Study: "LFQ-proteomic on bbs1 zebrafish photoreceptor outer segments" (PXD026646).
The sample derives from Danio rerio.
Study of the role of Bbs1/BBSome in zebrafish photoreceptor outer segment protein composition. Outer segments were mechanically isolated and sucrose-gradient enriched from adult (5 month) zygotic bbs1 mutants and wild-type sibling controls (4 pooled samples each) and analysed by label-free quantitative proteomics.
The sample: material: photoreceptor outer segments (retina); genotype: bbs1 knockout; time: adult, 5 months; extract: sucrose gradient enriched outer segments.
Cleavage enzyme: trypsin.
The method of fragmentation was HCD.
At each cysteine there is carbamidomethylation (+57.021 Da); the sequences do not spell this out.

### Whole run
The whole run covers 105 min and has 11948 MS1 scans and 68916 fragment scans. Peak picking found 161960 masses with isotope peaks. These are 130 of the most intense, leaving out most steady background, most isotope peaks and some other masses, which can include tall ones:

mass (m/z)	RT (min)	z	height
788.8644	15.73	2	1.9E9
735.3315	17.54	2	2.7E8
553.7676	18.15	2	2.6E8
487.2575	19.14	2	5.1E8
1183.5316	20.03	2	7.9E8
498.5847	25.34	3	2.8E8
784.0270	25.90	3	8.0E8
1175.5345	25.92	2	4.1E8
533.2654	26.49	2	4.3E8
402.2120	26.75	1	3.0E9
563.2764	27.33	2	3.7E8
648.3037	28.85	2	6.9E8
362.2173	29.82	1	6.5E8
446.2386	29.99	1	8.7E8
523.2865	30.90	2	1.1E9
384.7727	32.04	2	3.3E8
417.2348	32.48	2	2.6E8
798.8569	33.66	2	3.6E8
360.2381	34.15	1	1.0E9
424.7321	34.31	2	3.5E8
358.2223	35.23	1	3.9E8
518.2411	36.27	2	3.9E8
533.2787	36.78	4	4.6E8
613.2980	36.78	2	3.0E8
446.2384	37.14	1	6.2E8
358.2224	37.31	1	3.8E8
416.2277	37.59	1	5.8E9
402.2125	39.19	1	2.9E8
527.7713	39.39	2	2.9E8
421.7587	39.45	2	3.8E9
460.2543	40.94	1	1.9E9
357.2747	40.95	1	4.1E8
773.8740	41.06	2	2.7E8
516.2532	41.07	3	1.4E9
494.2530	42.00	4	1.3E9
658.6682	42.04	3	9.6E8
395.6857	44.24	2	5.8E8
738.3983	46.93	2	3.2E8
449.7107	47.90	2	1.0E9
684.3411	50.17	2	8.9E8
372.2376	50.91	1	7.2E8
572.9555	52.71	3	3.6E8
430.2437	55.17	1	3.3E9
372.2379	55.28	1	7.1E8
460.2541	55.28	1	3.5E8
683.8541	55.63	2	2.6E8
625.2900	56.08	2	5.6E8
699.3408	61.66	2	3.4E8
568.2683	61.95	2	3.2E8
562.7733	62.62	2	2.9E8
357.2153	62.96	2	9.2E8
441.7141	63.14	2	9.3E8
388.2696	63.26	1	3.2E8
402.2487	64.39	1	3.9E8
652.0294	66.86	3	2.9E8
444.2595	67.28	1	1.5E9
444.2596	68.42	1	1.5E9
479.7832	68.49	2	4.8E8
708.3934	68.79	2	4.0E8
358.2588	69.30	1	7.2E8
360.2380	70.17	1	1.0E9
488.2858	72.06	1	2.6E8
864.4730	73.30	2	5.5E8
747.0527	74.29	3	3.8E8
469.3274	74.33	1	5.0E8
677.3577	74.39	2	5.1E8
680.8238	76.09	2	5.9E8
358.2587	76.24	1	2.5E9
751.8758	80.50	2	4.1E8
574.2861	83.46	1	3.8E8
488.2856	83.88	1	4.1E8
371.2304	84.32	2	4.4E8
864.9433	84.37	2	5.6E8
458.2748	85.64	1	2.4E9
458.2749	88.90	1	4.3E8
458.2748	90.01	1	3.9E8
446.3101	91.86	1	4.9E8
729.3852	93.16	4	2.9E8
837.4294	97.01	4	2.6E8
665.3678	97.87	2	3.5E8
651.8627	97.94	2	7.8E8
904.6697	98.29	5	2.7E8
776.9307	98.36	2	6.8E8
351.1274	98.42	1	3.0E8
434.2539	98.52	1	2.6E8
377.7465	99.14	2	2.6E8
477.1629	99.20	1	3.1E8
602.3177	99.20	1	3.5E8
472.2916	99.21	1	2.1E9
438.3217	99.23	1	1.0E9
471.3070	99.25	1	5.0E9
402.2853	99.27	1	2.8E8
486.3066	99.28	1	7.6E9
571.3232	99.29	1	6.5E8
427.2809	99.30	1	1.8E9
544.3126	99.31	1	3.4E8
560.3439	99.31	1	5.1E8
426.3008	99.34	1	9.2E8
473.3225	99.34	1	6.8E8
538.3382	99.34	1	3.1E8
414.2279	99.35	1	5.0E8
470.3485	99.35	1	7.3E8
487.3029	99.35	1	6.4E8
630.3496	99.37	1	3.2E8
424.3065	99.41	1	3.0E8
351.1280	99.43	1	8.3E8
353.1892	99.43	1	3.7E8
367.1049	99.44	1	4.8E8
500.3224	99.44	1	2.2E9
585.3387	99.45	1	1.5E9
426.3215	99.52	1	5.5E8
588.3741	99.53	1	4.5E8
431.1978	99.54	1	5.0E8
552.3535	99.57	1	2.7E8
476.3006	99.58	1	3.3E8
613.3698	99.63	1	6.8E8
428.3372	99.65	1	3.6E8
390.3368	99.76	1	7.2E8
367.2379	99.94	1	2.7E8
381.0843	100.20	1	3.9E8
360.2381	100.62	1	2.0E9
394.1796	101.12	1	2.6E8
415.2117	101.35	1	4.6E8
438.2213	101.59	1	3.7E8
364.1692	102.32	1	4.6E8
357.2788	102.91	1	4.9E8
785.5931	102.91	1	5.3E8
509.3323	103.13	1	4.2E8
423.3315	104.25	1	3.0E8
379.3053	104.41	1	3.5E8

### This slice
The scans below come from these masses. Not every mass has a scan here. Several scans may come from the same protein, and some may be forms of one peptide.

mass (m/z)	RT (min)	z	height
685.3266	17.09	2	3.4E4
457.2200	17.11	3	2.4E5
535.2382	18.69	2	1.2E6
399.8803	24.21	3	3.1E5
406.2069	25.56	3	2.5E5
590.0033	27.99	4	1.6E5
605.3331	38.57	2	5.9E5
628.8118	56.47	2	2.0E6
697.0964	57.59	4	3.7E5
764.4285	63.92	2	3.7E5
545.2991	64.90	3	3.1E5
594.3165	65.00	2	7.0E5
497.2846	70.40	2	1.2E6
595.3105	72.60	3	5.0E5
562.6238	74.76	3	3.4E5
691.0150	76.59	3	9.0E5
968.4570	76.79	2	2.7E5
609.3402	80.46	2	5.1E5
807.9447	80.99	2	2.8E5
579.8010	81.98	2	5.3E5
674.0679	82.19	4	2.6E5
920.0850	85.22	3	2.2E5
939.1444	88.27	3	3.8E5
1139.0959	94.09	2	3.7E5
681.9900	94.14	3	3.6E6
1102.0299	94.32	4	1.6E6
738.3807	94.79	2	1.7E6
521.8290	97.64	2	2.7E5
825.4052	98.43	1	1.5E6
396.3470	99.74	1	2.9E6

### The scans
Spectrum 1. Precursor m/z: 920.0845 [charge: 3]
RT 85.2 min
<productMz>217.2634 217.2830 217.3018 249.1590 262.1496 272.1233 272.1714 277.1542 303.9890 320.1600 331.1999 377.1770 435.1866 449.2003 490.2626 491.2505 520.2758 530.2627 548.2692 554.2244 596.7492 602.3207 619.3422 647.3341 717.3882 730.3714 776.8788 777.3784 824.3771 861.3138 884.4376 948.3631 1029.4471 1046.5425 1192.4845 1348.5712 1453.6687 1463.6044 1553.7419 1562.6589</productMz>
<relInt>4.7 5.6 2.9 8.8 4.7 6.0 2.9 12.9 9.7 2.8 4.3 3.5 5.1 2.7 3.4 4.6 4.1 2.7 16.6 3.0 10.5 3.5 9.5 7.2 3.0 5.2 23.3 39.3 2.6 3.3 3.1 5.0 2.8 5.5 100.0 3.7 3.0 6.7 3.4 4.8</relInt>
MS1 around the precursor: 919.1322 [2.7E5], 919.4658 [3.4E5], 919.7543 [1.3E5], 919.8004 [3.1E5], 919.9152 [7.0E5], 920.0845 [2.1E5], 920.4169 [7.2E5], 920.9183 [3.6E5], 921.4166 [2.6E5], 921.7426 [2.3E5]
Peak assignments:
mz,ion
262.1496,y2
377.1770,y3
490.2626,y4
554.2244,b5
717.3882,y6
1029.4471,b9
1046.5425,y9
1453.6687,y12
Candidates:
#1 HSTNNPYSQFQDEYSLEQVIDSR as its M+1 isotope: fairly high, 90%
Protein: Sterol carrier protein 2 (scp2a, Q6P4V5)

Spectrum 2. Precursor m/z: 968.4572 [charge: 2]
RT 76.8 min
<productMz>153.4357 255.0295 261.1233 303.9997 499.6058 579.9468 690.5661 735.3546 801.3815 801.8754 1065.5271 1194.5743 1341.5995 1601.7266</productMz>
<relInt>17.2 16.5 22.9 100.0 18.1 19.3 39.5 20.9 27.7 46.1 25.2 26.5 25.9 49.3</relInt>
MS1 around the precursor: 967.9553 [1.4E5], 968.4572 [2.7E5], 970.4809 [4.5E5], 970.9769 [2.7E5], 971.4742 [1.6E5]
Peak assignments:
mz,ion
735.3546,y7
801.3815,y15++
1065.5271,y11
1341.5995,y13
1601.7266,y15
Candidates:
#1 YGIPYFETSAATGSEVDK as its M+1 isotope: low, 60%
#2 something unlisted: low, 40%
Protein: small monomeric GTPase (rab27b, A0AB32T9E2), if the peptide is right

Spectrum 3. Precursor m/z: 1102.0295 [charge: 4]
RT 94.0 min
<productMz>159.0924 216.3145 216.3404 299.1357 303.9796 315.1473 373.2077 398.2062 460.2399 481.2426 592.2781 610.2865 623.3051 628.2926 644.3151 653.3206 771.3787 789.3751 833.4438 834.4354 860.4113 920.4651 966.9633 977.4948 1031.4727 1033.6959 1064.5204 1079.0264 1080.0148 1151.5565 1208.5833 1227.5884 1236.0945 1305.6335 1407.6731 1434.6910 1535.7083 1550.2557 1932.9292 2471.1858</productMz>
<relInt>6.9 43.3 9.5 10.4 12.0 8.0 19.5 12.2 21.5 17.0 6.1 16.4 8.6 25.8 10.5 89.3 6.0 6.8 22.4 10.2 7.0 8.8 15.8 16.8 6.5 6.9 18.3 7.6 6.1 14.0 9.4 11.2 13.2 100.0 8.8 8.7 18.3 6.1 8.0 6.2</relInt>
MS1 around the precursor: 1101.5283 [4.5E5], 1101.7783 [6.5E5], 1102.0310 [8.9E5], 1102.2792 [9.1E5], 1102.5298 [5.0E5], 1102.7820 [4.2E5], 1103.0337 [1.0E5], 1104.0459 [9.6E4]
Peak assignments: none
Candidates: unknown

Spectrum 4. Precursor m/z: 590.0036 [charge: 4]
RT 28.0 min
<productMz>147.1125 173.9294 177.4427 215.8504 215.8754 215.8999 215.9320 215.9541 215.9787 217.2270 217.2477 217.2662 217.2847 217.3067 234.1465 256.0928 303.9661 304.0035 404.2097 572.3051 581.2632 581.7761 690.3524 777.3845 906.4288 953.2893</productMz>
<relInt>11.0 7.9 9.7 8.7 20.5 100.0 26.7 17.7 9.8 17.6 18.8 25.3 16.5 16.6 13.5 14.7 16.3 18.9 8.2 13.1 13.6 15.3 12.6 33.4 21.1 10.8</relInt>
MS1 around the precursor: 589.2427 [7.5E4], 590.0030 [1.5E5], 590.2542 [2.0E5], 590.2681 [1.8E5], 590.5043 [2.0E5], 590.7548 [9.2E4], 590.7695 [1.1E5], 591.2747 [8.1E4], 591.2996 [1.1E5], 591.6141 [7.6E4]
Peak assignments: none
Candidates: no confident match

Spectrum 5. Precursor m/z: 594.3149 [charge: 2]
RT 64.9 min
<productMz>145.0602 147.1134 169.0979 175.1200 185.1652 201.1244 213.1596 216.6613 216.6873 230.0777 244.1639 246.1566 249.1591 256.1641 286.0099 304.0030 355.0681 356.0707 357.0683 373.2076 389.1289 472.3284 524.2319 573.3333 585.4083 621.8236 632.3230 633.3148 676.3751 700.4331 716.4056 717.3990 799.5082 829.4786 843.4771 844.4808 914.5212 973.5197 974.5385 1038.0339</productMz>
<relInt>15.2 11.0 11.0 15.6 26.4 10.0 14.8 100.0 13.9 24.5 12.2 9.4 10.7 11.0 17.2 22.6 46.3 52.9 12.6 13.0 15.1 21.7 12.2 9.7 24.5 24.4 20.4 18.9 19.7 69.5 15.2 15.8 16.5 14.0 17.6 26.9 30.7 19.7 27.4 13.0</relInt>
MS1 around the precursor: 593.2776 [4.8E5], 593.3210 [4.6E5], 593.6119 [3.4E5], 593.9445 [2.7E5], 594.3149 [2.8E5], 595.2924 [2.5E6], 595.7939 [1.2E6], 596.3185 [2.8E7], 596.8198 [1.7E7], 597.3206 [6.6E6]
Peak assignments:
mz,ion
145.0602,b2
175.1200,y1
246.1566,y2
389.1289,b4
472.3284,y4
585.4083,y5
700.4331,y6
799.5082,y7
914.5212,y8
Candidates:
#1 SGEDVDIILAR: high, 99%
Protein: Rap guanine nucleotide exchange factor 4-like (rapgef4b, A8WFT8)

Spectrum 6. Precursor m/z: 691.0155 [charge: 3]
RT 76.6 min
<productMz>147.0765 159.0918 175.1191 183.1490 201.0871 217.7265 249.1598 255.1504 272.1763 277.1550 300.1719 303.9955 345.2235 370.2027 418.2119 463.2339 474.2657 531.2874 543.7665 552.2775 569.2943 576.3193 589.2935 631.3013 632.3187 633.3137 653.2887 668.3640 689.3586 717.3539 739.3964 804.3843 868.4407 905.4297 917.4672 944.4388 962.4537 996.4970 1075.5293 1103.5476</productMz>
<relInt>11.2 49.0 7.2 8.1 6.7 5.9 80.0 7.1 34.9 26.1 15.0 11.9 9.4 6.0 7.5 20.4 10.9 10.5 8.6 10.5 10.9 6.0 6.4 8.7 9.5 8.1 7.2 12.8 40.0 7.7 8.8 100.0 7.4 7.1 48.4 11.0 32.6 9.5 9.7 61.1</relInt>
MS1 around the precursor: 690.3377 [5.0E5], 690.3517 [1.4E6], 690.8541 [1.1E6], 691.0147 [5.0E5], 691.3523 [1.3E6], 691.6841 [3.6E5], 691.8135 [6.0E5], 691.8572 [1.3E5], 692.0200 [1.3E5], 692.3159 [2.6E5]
Peak assignments:
mz,ion
175.1191,y1
183.1490,a2
474.2657,y4
569.2943,b6
589.2935,y5
668.3640,b7
717.3539,y6
739.3964,b8
804.3843,y7
868.4407,b9
905.4297,y8
944.4388,y9-H2O
962.4537,y9
996.4970,b10
1075.5293,y10
Candidates:
#1 PLSAAEVAEQLGTSQDGIER: high, 99%
Protein: Acetylserotonin O-methyltransferase (asmt2, A3KNM1)

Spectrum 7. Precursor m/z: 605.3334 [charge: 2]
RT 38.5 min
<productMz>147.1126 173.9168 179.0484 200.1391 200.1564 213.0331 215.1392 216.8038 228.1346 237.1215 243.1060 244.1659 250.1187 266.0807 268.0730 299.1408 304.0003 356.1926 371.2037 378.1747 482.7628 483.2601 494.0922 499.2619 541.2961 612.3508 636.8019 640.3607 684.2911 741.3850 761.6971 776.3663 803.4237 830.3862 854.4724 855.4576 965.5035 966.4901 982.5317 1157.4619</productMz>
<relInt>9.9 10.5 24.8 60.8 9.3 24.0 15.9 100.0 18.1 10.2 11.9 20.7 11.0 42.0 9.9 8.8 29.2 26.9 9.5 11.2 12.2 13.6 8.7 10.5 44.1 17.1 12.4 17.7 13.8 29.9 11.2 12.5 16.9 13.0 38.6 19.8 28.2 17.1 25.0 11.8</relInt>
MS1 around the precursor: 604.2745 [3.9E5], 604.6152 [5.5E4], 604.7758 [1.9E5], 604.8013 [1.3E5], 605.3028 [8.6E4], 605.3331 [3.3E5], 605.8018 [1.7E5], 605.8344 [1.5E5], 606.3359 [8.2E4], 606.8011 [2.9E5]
Peak assignments:
mz,ion
147.1126,y1
200.1391,a2
228.1346,b2
356.1926,b3
371.2037,y3
482.7628,y8-H2O++
483.2601,y8-NH3++
499.2619,y4
612.3508,y5
741.3850,y6
854.4724,y7
965.5035,y8-NH3
982.5317,y8
Candidates:
#1 NLQLELQHSK: high, 99%
Protein: Acyl-coenzyme A oxidase (acox1, F1R071)

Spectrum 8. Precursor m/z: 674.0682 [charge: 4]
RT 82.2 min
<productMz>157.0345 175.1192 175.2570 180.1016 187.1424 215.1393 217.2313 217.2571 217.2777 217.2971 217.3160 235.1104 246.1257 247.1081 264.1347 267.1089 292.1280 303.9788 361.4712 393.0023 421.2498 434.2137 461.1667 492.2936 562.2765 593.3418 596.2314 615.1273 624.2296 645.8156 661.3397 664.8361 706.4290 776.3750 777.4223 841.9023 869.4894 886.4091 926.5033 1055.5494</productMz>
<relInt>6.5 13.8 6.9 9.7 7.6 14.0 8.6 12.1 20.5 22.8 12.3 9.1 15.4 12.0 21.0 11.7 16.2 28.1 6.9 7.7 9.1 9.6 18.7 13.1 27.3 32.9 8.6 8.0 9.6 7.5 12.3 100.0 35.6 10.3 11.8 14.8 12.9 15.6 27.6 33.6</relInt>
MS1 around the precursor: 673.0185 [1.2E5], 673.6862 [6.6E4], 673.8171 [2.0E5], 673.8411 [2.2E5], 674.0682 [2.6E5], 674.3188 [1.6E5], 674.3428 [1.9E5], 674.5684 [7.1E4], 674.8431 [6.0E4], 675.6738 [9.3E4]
Peak assignments:
mz,ion
175.1192,y1
267.1089,b2
434.2137,y3
562.2765,y4
661.3397,y5
776.3750,y6
841.9023,b15++
Candidates:
#1 EHPPSYYTHLLTDAGFSDVQVCR as its M+1 isotope: fairly high, 90%
Protein: Acetylserotonin O-methyltransferase (asmt2, A3KNM1)

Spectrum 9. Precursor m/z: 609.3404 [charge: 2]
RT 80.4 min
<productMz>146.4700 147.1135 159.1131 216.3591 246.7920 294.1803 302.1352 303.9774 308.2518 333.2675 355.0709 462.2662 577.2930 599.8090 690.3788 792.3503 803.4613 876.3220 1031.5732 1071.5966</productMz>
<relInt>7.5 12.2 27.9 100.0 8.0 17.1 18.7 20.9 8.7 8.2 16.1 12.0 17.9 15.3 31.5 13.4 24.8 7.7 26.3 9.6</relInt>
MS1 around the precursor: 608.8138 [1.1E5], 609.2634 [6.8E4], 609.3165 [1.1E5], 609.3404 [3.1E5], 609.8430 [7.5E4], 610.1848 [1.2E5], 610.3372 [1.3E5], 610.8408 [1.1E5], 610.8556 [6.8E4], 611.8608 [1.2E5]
Peak assignments:
mz,ion
159.1131,a2
302.1352,b3
462.2662,y4
577.2930,y5
690.3788,y6
803.4613,y7
1031.5732,y9
Candidates:
#1 SVDLLLDSSLR: high, 99%
Protein: Mitochondrial fission process protein 1 (mtfp1, Q6PCS6)

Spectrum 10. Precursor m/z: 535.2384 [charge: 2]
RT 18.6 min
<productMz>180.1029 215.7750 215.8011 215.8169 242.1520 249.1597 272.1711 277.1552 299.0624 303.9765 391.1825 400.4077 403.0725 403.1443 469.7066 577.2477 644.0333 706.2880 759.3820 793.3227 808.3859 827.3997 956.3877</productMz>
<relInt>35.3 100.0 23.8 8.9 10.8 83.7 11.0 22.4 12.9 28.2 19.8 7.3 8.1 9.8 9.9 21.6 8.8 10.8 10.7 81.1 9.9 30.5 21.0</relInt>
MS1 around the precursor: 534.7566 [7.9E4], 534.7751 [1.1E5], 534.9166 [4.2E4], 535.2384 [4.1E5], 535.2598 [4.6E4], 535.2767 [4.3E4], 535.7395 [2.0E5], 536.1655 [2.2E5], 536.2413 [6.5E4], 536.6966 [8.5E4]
Peak assignments:
mz,ion
249.1597,a2
277.1552,b2
391.1825,y3
403.1443,internal SEGE
577.2477,y5
706.2880,y6
793.3227,y7
956.3877,y8
Candidates:
#1 LYSEGEKED: high, 99%
Protein: Mitochondrial fission process protein 1 (mtfp1, Q6PCS6)

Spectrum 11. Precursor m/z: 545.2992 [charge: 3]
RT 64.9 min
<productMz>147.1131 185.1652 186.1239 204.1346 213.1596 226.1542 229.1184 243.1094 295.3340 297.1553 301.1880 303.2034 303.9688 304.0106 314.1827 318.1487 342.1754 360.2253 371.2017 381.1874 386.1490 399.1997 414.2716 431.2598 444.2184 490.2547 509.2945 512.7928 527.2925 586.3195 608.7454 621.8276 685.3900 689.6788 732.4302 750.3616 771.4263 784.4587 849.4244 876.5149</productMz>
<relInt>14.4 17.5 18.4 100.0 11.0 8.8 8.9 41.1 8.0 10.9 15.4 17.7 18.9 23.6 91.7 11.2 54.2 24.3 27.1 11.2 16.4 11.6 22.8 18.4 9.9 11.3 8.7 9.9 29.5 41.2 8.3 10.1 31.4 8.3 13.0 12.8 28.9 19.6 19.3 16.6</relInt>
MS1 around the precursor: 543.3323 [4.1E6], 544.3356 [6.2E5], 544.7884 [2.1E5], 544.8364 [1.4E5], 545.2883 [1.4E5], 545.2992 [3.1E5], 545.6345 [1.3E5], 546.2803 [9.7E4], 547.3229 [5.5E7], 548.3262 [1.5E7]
Peak assignments:
mz,ion
147.1131,y1
226.1542,y2-H2O
301.1880,y3
386.1490,b3
414.2716,y4
586.3195,y6
685.3900,y7
750.3616,b7
784.4587,y8
849.4244,b8
Candidates:
#1 THM[Oxidation]PLPGVVVGDIGPK as its M+1 isotope: high, 99%
Protein: Acyl-coenzyme A oxidase (acox1, F1R071)

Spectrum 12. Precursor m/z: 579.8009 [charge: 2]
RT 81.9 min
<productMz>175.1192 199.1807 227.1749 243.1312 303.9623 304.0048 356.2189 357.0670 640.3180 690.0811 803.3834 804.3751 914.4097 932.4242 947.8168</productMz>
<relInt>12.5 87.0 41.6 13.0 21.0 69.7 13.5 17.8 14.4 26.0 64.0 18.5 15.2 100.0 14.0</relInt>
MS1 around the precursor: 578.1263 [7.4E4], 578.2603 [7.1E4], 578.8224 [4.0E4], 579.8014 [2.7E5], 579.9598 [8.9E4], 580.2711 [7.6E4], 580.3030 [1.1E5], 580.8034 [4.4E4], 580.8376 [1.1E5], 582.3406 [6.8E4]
Peak assignments:
mz,ion
175.1192,y1
199.1807,a2
227.1749,b2
356.2189,b3
640.3180,y5
803.3834,y6
914.4097,y7-H2O
932.4242,y7
Candidates:
#1 LLEYFNGFR: high, 99%
Protein: Acetylserotonin O-methyltransferase (asmt2, A3KNM1)

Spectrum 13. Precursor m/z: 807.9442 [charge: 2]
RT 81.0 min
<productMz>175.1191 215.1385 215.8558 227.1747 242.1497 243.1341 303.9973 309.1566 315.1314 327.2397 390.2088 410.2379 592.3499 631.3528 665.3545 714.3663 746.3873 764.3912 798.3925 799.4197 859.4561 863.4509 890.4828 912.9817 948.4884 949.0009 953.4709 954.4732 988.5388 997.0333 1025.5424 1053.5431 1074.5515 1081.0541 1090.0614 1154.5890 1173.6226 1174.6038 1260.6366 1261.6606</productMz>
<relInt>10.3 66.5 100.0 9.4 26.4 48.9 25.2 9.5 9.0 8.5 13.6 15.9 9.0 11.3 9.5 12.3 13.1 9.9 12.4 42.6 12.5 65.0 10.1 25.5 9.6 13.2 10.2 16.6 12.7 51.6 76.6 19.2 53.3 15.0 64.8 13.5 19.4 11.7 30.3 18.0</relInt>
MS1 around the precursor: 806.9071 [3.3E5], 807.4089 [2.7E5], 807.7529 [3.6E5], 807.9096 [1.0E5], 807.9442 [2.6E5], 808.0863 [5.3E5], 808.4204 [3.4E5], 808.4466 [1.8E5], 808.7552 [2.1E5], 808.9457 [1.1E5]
Peak assignments:
mz,ion
175.1191,y1
242.1497,b3
390.2088,y3
631.3528,y5
746.3873,y6
859.4561,y7
1074.5515,y9
1173.6226,y10
Candidates:
#1 AGLLSVSQLDQISQR: high, 99%
Protein: Acyl-coenzyme A oxidase (acox1, F1R071)

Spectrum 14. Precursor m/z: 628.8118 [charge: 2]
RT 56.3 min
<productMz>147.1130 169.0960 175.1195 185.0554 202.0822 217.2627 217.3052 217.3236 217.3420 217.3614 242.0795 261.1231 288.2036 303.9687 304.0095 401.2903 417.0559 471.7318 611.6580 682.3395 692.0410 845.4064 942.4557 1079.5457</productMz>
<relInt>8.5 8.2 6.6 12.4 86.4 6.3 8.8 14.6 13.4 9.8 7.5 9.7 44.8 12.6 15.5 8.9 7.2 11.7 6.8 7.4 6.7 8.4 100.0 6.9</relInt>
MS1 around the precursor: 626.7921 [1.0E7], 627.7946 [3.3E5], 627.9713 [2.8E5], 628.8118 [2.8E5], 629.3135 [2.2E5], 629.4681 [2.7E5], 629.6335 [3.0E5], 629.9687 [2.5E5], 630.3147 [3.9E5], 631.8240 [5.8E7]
Peak assignments:
mz,ion
147.1130,y1
185.0554,b2-NH3
202.0822,b2
261.1231,internal PY
471.7318,y8++
682.3395,y6
845.4064,y7
942.4557,y8
Candidates:
#1 SNIPYFETSAK: high, 99%
Protein: Ras-related protein rab7-like (zgc:100918, Q641M4)

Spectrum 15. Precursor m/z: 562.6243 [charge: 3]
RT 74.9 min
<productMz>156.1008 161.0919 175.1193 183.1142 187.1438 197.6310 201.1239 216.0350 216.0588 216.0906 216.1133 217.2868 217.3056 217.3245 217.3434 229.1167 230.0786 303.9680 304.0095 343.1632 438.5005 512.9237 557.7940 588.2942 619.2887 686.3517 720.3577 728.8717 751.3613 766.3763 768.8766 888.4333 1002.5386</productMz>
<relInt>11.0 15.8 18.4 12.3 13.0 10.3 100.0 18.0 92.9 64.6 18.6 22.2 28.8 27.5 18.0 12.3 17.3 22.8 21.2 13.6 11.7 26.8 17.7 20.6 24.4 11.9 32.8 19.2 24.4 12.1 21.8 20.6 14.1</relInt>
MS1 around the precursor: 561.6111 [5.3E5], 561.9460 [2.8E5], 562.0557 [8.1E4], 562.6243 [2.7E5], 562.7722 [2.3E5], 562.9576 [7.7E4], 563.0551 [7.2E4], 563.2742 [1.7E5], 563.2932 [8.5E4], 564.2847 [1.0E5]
Peak assignments:
mz,ion
201.1239,a2
229.1167,b2
343.1632,b3
557.7940,y9++
588.2942,y5
720.3577,y12-NH3++
728.8717,y12++
751.3613,y6
888.4333,y7
Candidates:
#1 DLNDILIHYPESQK as its M+1 isotope: fairly high, 90%
Protein: Cyclic nucleotide-gated channel beta-3 isoform X2 (cngb3.2, A0A8M3AW53)

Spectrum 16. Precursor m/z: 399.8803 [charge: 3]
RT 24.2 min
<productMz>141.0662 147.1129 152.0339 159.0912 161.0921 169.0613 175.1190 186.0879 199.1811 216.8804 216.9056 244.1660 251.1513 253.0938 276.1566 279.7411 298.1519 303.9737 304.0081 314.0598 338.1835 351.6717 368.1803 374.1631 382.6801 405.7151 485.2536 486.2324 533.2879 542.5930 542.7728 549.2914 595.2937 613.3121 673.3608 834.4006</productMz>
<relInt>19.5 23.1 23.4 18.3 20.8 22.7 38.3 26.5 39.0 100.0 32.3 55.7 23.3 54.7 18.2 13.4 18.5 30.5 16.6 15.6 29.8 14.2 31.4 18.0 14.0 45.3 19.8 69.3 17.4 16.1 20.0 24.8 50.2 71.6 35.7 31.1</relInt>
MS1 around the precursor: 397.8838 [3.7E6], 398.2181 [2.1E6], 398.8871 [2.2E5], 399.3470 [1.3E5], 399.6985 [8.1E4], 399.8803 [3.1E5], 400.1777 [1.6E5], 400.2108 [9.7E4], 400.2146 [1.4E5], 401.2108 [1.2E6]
Peak assignments:
mz,ion
147.1129,y1
159.0912,immonium W
199.1811,a2
276.1566,y2
351.6717,y5-NH3++
486.2324,y7++
533.2879,y4
542.7728,y8++
834.4006,y6
Candidates:
#1 IIHDWKEEK: fairly high, 95%
Protein: Acetylserotonin O-methyltransferase (asmt2, A3KNM1)

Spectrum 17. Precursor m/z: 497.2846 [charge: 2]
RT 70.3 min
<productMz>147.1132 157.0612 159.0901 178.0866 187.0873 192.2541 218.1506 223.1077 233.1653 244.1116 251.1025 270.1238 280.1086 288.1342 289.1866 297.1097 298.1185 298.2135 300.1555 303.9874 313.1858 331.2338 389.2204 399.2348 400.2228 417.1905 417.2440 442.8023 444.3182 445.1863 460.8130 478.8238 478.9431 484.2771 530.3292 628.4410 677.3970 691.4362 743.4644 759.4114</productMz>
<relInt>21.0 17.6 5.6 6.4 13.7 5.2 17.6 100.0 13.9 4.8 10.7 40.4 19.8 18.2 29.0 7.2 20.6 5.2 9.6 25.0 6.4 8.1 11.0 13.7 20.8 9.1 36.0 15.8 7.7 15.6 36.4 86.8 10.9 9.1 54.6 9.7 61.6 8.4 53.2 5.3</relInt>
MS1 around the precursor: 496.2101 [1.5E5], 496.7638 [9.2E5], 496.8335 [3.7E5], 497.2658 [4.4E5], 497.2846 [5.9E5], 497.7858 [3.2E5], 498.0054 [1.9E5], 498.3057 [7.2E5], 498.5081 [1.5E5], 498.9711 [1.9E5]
Peak assignments:
mz,ion
147.1132,y1
223.1077,a2
251.1025,b2
298.2135,internal AIL
300.1555,internal DAI
331.2338,y3
444.3182,y4
628.4410,y6
743.4644,y7
Candidates:
#1 SYDAILALK: high, 98%
Protein: Acetylserotonin O-methyltransferase (asmt2, A3KNM1)
Probably co-isolated: EWFLQAAK (2+, m/z 496.76): y2 218.1506, y3 289.1866, y4 417.2440, y5 530.3292, y6 677.3970

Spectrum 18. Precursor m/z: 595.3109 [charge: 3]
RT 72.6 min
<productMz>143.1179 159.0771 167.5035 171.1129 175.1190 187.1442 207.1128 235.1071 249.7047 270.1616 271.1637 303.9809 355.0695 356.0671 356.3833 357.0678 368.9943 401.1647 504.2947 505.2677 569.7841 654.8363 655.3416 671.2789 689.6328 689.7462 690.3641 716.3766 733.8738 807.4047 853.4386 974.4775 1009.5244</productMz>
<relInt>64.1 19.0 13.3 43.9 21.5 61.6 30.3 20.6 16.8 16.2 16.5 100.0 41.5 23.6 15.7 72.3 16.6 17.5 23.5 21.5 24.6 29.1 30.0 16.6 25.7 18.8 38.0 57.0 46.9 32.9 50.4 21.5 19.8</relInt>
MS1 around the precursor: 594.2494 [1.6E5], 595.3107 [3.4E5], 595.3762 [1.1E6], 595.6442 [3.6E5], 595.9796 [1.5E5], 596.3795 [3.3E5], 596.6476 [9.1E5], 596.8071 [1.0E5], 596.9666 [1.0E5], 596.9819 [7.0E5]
Peak assignments:
mz,ion
143.1179,a2
159.0771,internal SA
171.1129,b2
175.1190,y1
207.1128,internal FS-CO
235.1071,internal FS
504.2947,y4
505.2677,y9++
569.7841,y10++
654.8363,y12++
655.3416,y12++ isotope
690.3641,y13++
716.3766,y6
733.8738,y14++
807.4047,y15++
853.4386,y7
1009.5244,y9
Candidates:
#1 AVFSAAVEGVHPDMVVR: high, 99%
Protein: Glycerate kinase (glyctk, Q08BL7)

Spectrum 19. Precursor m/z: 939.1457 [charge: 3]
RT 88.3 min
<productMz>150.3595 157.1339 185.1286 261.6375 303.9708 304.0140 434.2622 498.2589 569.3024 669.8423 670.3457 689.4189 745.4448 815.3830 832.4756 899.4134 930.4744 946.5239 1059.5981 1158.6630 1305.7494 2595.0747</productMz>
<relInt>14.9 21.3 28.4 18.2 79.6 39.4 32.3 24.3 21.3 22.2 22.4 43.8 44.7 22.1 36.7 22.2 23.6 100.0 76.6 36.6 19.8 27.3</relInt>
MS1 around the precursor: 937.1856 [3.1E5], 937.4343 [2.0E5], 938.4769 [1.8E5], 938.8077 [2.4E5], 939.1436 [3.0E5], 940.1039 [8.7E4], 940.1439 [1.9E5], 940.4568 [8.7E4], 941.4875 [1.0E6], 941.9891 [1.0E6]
Peak assignments:
mz,ion
157.1339,a2
185.1286,b2
434.2622,y4
498.2589,b5-H2O
569.3024,b6-H2O
670.3457,b7-H2O
745.4448,y7
832.4756,y8
946.5239,y9
1059.5981,y10
1158.6630,y11
1305.7494,y12
Candidates:
#1 ALETTATYDPSTQEFVLNSPTISSIK as its M+2 isotope: fairly high, 90%
Protein: Acyl-coenzyme A oxidase (acox1, F1R071)

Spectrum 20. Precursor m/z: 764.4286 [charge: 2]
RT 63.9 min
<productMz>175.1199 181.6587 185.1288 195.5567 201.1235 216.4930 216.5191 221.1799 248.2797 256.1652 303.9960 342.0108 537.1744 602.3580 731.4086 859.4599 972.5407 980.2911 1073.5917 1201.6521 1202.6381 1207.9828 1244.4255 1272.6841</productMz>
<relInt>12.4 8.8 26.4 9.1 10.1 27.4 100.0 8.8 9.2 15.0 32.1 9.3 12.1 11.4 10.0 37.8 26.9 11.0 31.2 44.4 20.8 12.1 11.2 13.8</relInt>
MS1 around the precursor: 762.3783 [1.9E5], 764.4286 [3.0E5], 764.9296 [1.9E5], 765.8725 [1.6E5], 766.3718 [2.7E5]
Peak assignments:
mz,ion
175.1199,y1
185.1288,b2
201.1235,internal TV
256.1652,b3
602.3580,y5
731.4086,y6
859.4599,y7
972.5407,y8
1073.5917,y9
1201.6521,y11
1272.6841,y12
Candidates:
#1 LAAAGATIQELNTVR: high, 99%
Protein: Glycerate kinase (glyctk, Q08BL7)

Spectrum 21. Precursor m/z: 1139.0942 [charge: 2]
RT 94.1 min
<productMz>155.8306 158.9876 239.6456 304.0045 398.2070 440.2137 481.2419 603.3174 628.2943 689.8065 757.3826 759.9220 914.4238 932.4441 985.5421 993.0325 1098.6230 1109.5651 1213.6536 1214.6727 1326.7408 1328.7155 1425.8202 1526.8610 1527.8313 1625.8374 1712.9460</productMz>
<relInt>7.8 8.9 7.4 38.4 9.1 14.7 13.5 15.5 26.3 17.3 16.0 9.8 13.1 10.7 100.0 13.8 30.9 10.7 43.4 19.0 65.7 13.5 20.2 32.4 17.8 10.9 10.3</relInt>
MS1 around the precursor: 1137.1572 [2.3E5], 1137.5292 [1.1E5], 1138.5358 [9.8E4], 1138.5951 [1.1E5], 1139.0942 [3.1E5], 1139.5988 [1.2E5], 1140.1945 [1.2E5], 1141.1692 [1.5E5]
Peak assignments:
mz,ion
603.3174,y5
932.4441,b9-H2O
985.5421,y9
1098.6230,y10
1213.6536,y11
1326.7408,y12
1425.8202,y13
1526.8610,y14
1712.9460,y16
Candidates:
#1 EYPSSSVTVLDLPSVVQTAQR as its M+1 isotope: fairly high, 90%
Protein: Acetylserotonin O-methyltransferase (asmt2, A3KNM1)

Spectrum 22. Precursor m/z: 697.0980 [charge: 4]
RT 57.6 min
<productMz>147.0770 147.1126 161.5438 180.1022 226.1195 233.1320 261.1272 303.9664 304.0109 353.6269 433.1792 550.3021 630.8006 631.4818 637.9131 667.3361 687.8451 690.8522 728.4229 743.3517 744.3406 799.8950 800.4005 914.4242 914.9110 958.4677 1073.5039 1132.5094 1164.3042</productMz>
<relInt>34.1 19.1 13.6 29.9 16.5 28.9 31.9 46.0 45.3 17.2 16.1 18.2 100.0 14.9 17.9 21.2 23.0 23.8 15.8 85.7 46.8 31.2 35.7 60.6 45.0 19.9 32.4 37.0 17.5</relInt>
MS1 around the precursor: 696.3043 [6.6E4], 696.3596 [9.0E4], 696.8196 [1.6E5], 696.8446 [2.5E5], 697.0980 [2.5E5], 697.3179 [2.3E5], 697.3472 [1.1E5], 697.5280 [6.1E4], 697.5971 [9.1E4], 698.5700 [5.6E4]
Peak assignments:
mz,ion
147.0770,y2-NH3++
147.1126,y1
630.8006,b11++
667.3361,y5
743.3517,b13++
799.8950,b14++
800.4005,b14++ isotope
958.4677,y7
1073.5039,y8
Candidates:
#1 HQSELRPGEPEPQILDYQTQQYK as its M+1 isotope: fairly high, 90%
Protein: Acyl-coenzyme A oxidase (acox1, F1R071)

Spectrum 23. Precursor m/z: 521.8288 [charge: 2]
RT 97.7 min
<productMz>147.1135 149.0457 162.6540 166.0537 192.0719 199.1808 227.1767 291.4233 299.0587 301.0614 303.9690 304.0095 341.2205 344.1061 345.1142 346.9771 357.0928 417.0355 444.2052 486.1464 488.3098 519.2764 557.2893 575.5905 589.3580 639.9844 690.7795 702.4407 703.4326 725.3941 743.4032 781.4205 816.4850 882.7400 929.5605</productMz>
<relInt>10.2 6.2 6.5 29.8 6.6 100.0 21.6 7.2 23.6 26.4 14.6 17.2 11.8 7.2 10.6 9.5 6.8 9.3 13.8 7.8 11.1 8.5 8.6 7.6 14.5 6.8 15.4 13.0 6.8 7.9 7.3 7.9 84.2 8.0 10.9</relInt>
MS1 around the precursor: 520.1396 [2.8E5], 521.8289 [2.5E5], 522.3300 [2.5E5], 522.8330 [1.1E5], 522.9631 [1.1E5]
Peak assignments:
mz,ion
147.1135,y1
199.1808,a2
227.1767,b2
341.2205,b3
488.3098,y4
589.3580,y5
702.4407,y6
816.4850,y7
Candidates:
#1 LINLTDILK: high, 99%
Protein: Phosphatidylinositol 4,5-bisphosphate 3-kinase catalytic subunit alpha isoform (pik3ca, A0AC58GTI7)

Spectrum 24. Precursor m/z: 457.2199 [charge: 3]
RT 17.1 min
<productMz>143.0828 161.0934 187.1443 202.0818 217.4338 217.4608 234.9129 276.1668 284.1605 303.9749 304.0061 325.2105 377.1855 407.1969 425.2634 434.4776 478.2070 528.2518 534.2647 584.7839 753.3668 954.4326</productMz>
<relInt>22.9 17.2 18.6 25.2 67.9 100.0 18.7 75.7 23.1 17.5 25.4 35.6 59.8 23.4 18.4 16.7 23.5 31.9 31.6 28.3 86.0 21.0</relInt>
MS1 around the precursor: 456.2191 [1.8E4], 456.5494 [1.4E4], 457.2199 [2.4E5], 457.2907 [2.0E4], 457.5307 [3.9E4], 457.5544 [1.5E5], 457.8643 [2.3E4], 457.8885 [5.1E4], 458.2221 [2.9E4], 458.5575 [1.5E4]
Peak assignments:
mz,ion
202.0818,b3
276.1668,y2
377.1855,y6++
478.2070,internal PQHD
528.2518,y4
534.2647,y9++
584.7839,y10++
753.3668,y6
954.4326,y8
Candidates:
#1 GGSTLSNPQHDTR: high, 99%
Protein: Mitochondrial fission factor (mffa, A0A8M2B4R4)

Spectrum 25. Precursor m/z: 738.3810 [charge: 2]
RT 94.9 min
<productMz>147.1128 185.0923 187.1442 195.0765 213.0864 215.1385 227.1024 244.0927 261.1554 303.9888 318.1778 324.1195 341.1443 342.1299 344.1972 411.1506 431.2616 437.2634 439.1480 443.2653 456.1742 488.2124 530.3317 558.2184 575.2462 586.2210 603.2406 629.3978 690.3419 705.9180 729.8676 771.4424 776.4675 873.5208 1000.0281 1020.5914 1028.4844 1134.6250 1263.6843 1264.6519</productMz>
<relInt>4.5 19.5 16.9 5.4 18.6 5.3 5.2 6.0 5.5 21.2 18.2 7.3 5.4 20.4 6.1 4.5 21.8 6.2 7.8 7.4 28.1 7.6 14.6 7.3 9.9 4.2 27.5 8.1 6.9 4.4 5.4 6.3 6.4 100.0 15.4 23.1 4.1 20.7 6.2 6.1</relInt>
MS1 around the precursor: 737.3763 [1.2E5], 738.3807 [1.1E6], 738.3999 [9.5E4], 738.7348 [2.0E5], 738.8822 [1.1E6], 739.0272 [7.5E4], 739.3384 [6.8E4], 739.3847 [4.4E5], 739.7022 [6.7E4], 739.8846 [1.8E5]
Peak assignments:
mz,ion
147.1128,y1
185.0923,a2
195.0765,b2-H2O
213.0864,b2
227.1024,internal PE
244.0927,internal EN
261.1554,y2
318.1778,y3
324.1195,b3-H2O
341.1443,internal PEN
342.1299,b3
344.1972,internal PFV
431.2616,y4
437.2634,y8++
439.1480,b4-NH3
443.2653,internal PFVV
456.1742,b4
488.2124,internal PENF
530.3317,y5
575.2462,a5
586.2210,b5-NH3
603.2406,b5
629.3978,y6
729.8676,parent-NH3++
776.4675,y7
873.5208,y8
1020.5914,y9
1134.6250,y10
1263.6843,y11
Candidates:
#1 DPENFPFVVLGNK: high, 99%
Protein: Ras-related protein rab7-like (zgc:100918, Q641M4)

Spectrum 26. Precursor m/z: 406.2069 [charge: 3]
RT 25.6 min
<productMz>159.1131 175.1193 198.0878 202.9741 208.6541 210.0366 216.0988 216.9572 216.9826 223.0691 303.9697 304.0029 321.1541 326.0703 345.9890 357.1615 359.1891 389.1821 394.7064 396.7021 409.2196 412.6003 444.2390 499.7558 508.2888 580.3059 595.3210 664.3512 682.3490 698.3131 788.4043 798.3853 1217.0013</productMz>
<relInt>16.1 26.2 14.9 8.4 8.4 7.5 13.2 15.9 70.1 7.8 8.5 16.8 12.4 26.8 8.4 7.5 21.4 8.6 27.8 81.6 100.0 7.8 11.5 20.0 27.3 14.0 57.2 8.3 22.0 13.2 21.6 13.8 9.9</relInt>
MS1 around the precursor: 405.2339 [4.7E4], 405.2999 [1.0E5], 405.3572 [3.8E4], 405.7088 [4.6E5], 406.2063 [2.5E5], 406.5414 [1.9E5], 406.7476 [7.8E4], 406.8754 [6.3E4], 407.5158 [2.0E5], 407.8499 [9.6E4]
Peak assignments:
mz,ion
175.1193,y1
359.1891,y5++
394.7064,y6++
444.2390,y7++
499.7558,y8-NH3++
580.3059,y4
788.4043,y6
Candidates:
#1 NSQVAHEYIR: high, 99%
Protein: U5 small nuclear ribonucleoprotein TSSC4 (tssc4, Q0P4A6)

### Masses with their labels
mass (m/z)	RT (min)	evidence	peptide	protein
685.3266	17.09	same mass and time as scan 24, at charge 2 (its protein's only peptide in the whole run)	GGSTLSNPQHDTR	mffa (rests on one peptide)
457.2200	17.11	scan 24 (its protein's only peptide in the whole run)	GGSTLSNPQHDTR	mffa (rests on one peptide)
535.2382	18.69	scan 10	LYSEGEKED	mtfp1
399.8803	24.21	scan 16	IIHDWKEEK	asmt2
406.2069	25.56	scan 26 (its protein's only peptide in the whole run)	NSQVAHEYIR	tssc4 (rests on one peptide)
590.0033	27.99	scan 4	unlabelled	-
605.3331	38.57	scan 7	NLQLELQHSK	acox1
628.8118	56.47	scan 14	SNIPYFETSAK	Ras-related protein rab7-like (Q641M4)
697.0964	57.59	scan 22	HQSELRPGEPEPQILDYQTQQYK as its M+1 isotope	acox1
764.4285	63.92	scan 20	LAAAGATIQELNTVR	glyctk
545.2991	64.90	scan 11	THM[Oxidation]PLPGVVVGDIGPK as its M+1 isotope	acox1
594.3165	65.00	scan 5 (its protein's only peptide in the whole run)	SGEDVDIILAR	rapgef4b (rests on one peptide)
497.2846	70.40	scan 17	SYDAILALK	asmt2
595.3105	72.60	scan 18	AVFSAAVEGVHPDMVVR	glyctk
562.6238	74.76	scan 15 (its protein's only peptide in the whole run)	DLNDILIHYPESQK as its M+1 isotope	cngb3.2 (rests on one peptide)
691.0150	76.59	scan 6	PLSAAEVAEQLGTSQDGIER	asmt2
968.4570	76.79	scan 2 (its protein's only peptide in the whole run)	YGIPYFETSAATGSEVDK as its M+1 isotope (uncertain)	rab27b, if the peptide is right (rests on one peptide)
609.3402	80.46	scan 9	SVDLLLDSSLR	mtfp1
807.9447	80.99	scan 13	AGLLSVSQLDQISQR	acox1
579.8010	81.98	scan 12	LLEYFNGFR	asmt2
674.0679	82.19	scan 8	EHPPSYYTHLLTDAGFSDVQVCR as its M+1 isotope	asmt2
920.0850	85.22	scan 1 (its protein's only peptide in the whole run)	HSTNNPYSQFQDEYSLEQVIDSR as its M+1 isotope	scp2a (rests on one peptide)
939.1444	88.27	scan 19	ALETTATYDPSTQEFVLNSPTISSIK as its M+2 isotope	acox1
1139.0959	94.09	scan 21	EYPSSSVTVLDLPSVVQTAQR as its M+1 isotope	asmt2
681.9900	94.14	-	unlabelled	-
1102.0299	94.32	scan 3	unlabelled	-
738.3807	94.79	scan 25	DPENFPFVVLGNK	Ras-related protein rab7-like (Q641M4)
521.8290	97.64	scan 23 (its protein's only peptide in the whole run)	LINLTDILK	pik3ca (rests on one peptide)
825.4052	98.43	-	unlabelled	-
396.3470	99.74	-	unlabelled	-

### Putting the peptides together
- Scans 6, 8, 12, 16, 17 and 21: 6 peptides of Acetylserotonin O-methyltransferase (asmt2, A3KNM1). These scans cover residues 16-24, 47-66, 204-224, 256-264, 314-336 and 340-348 of its 348 residues.
- Scans 7, 11, 13, 19 and 22: 5 peptides of Acyl-coenzyme A oxidase (acox1, F1R071). These scans cover residues 149-174, 214-229, 308-330, 500-509 and 576-590 of its 660 residues.
- Scans 9 and 10: 2 peptides of Mitochondrial fission process protein 1 (mtfp1, Q6PCS6). These scans cover residues 145-155 and 157-165 of its 165 residues.
- Scans 14 and 25: 2 peptides of Ras-related protein rab7-like (zgc:100918, Q641M4). These scans cover residues 114-126 and 147-157 of its 205 residues.
- Scans 18 and 20: 2 peptides of Glycerate kinase (glyctk, Q08BL7). These scans cover residues 10-26 and 170-184 of its 502 residues.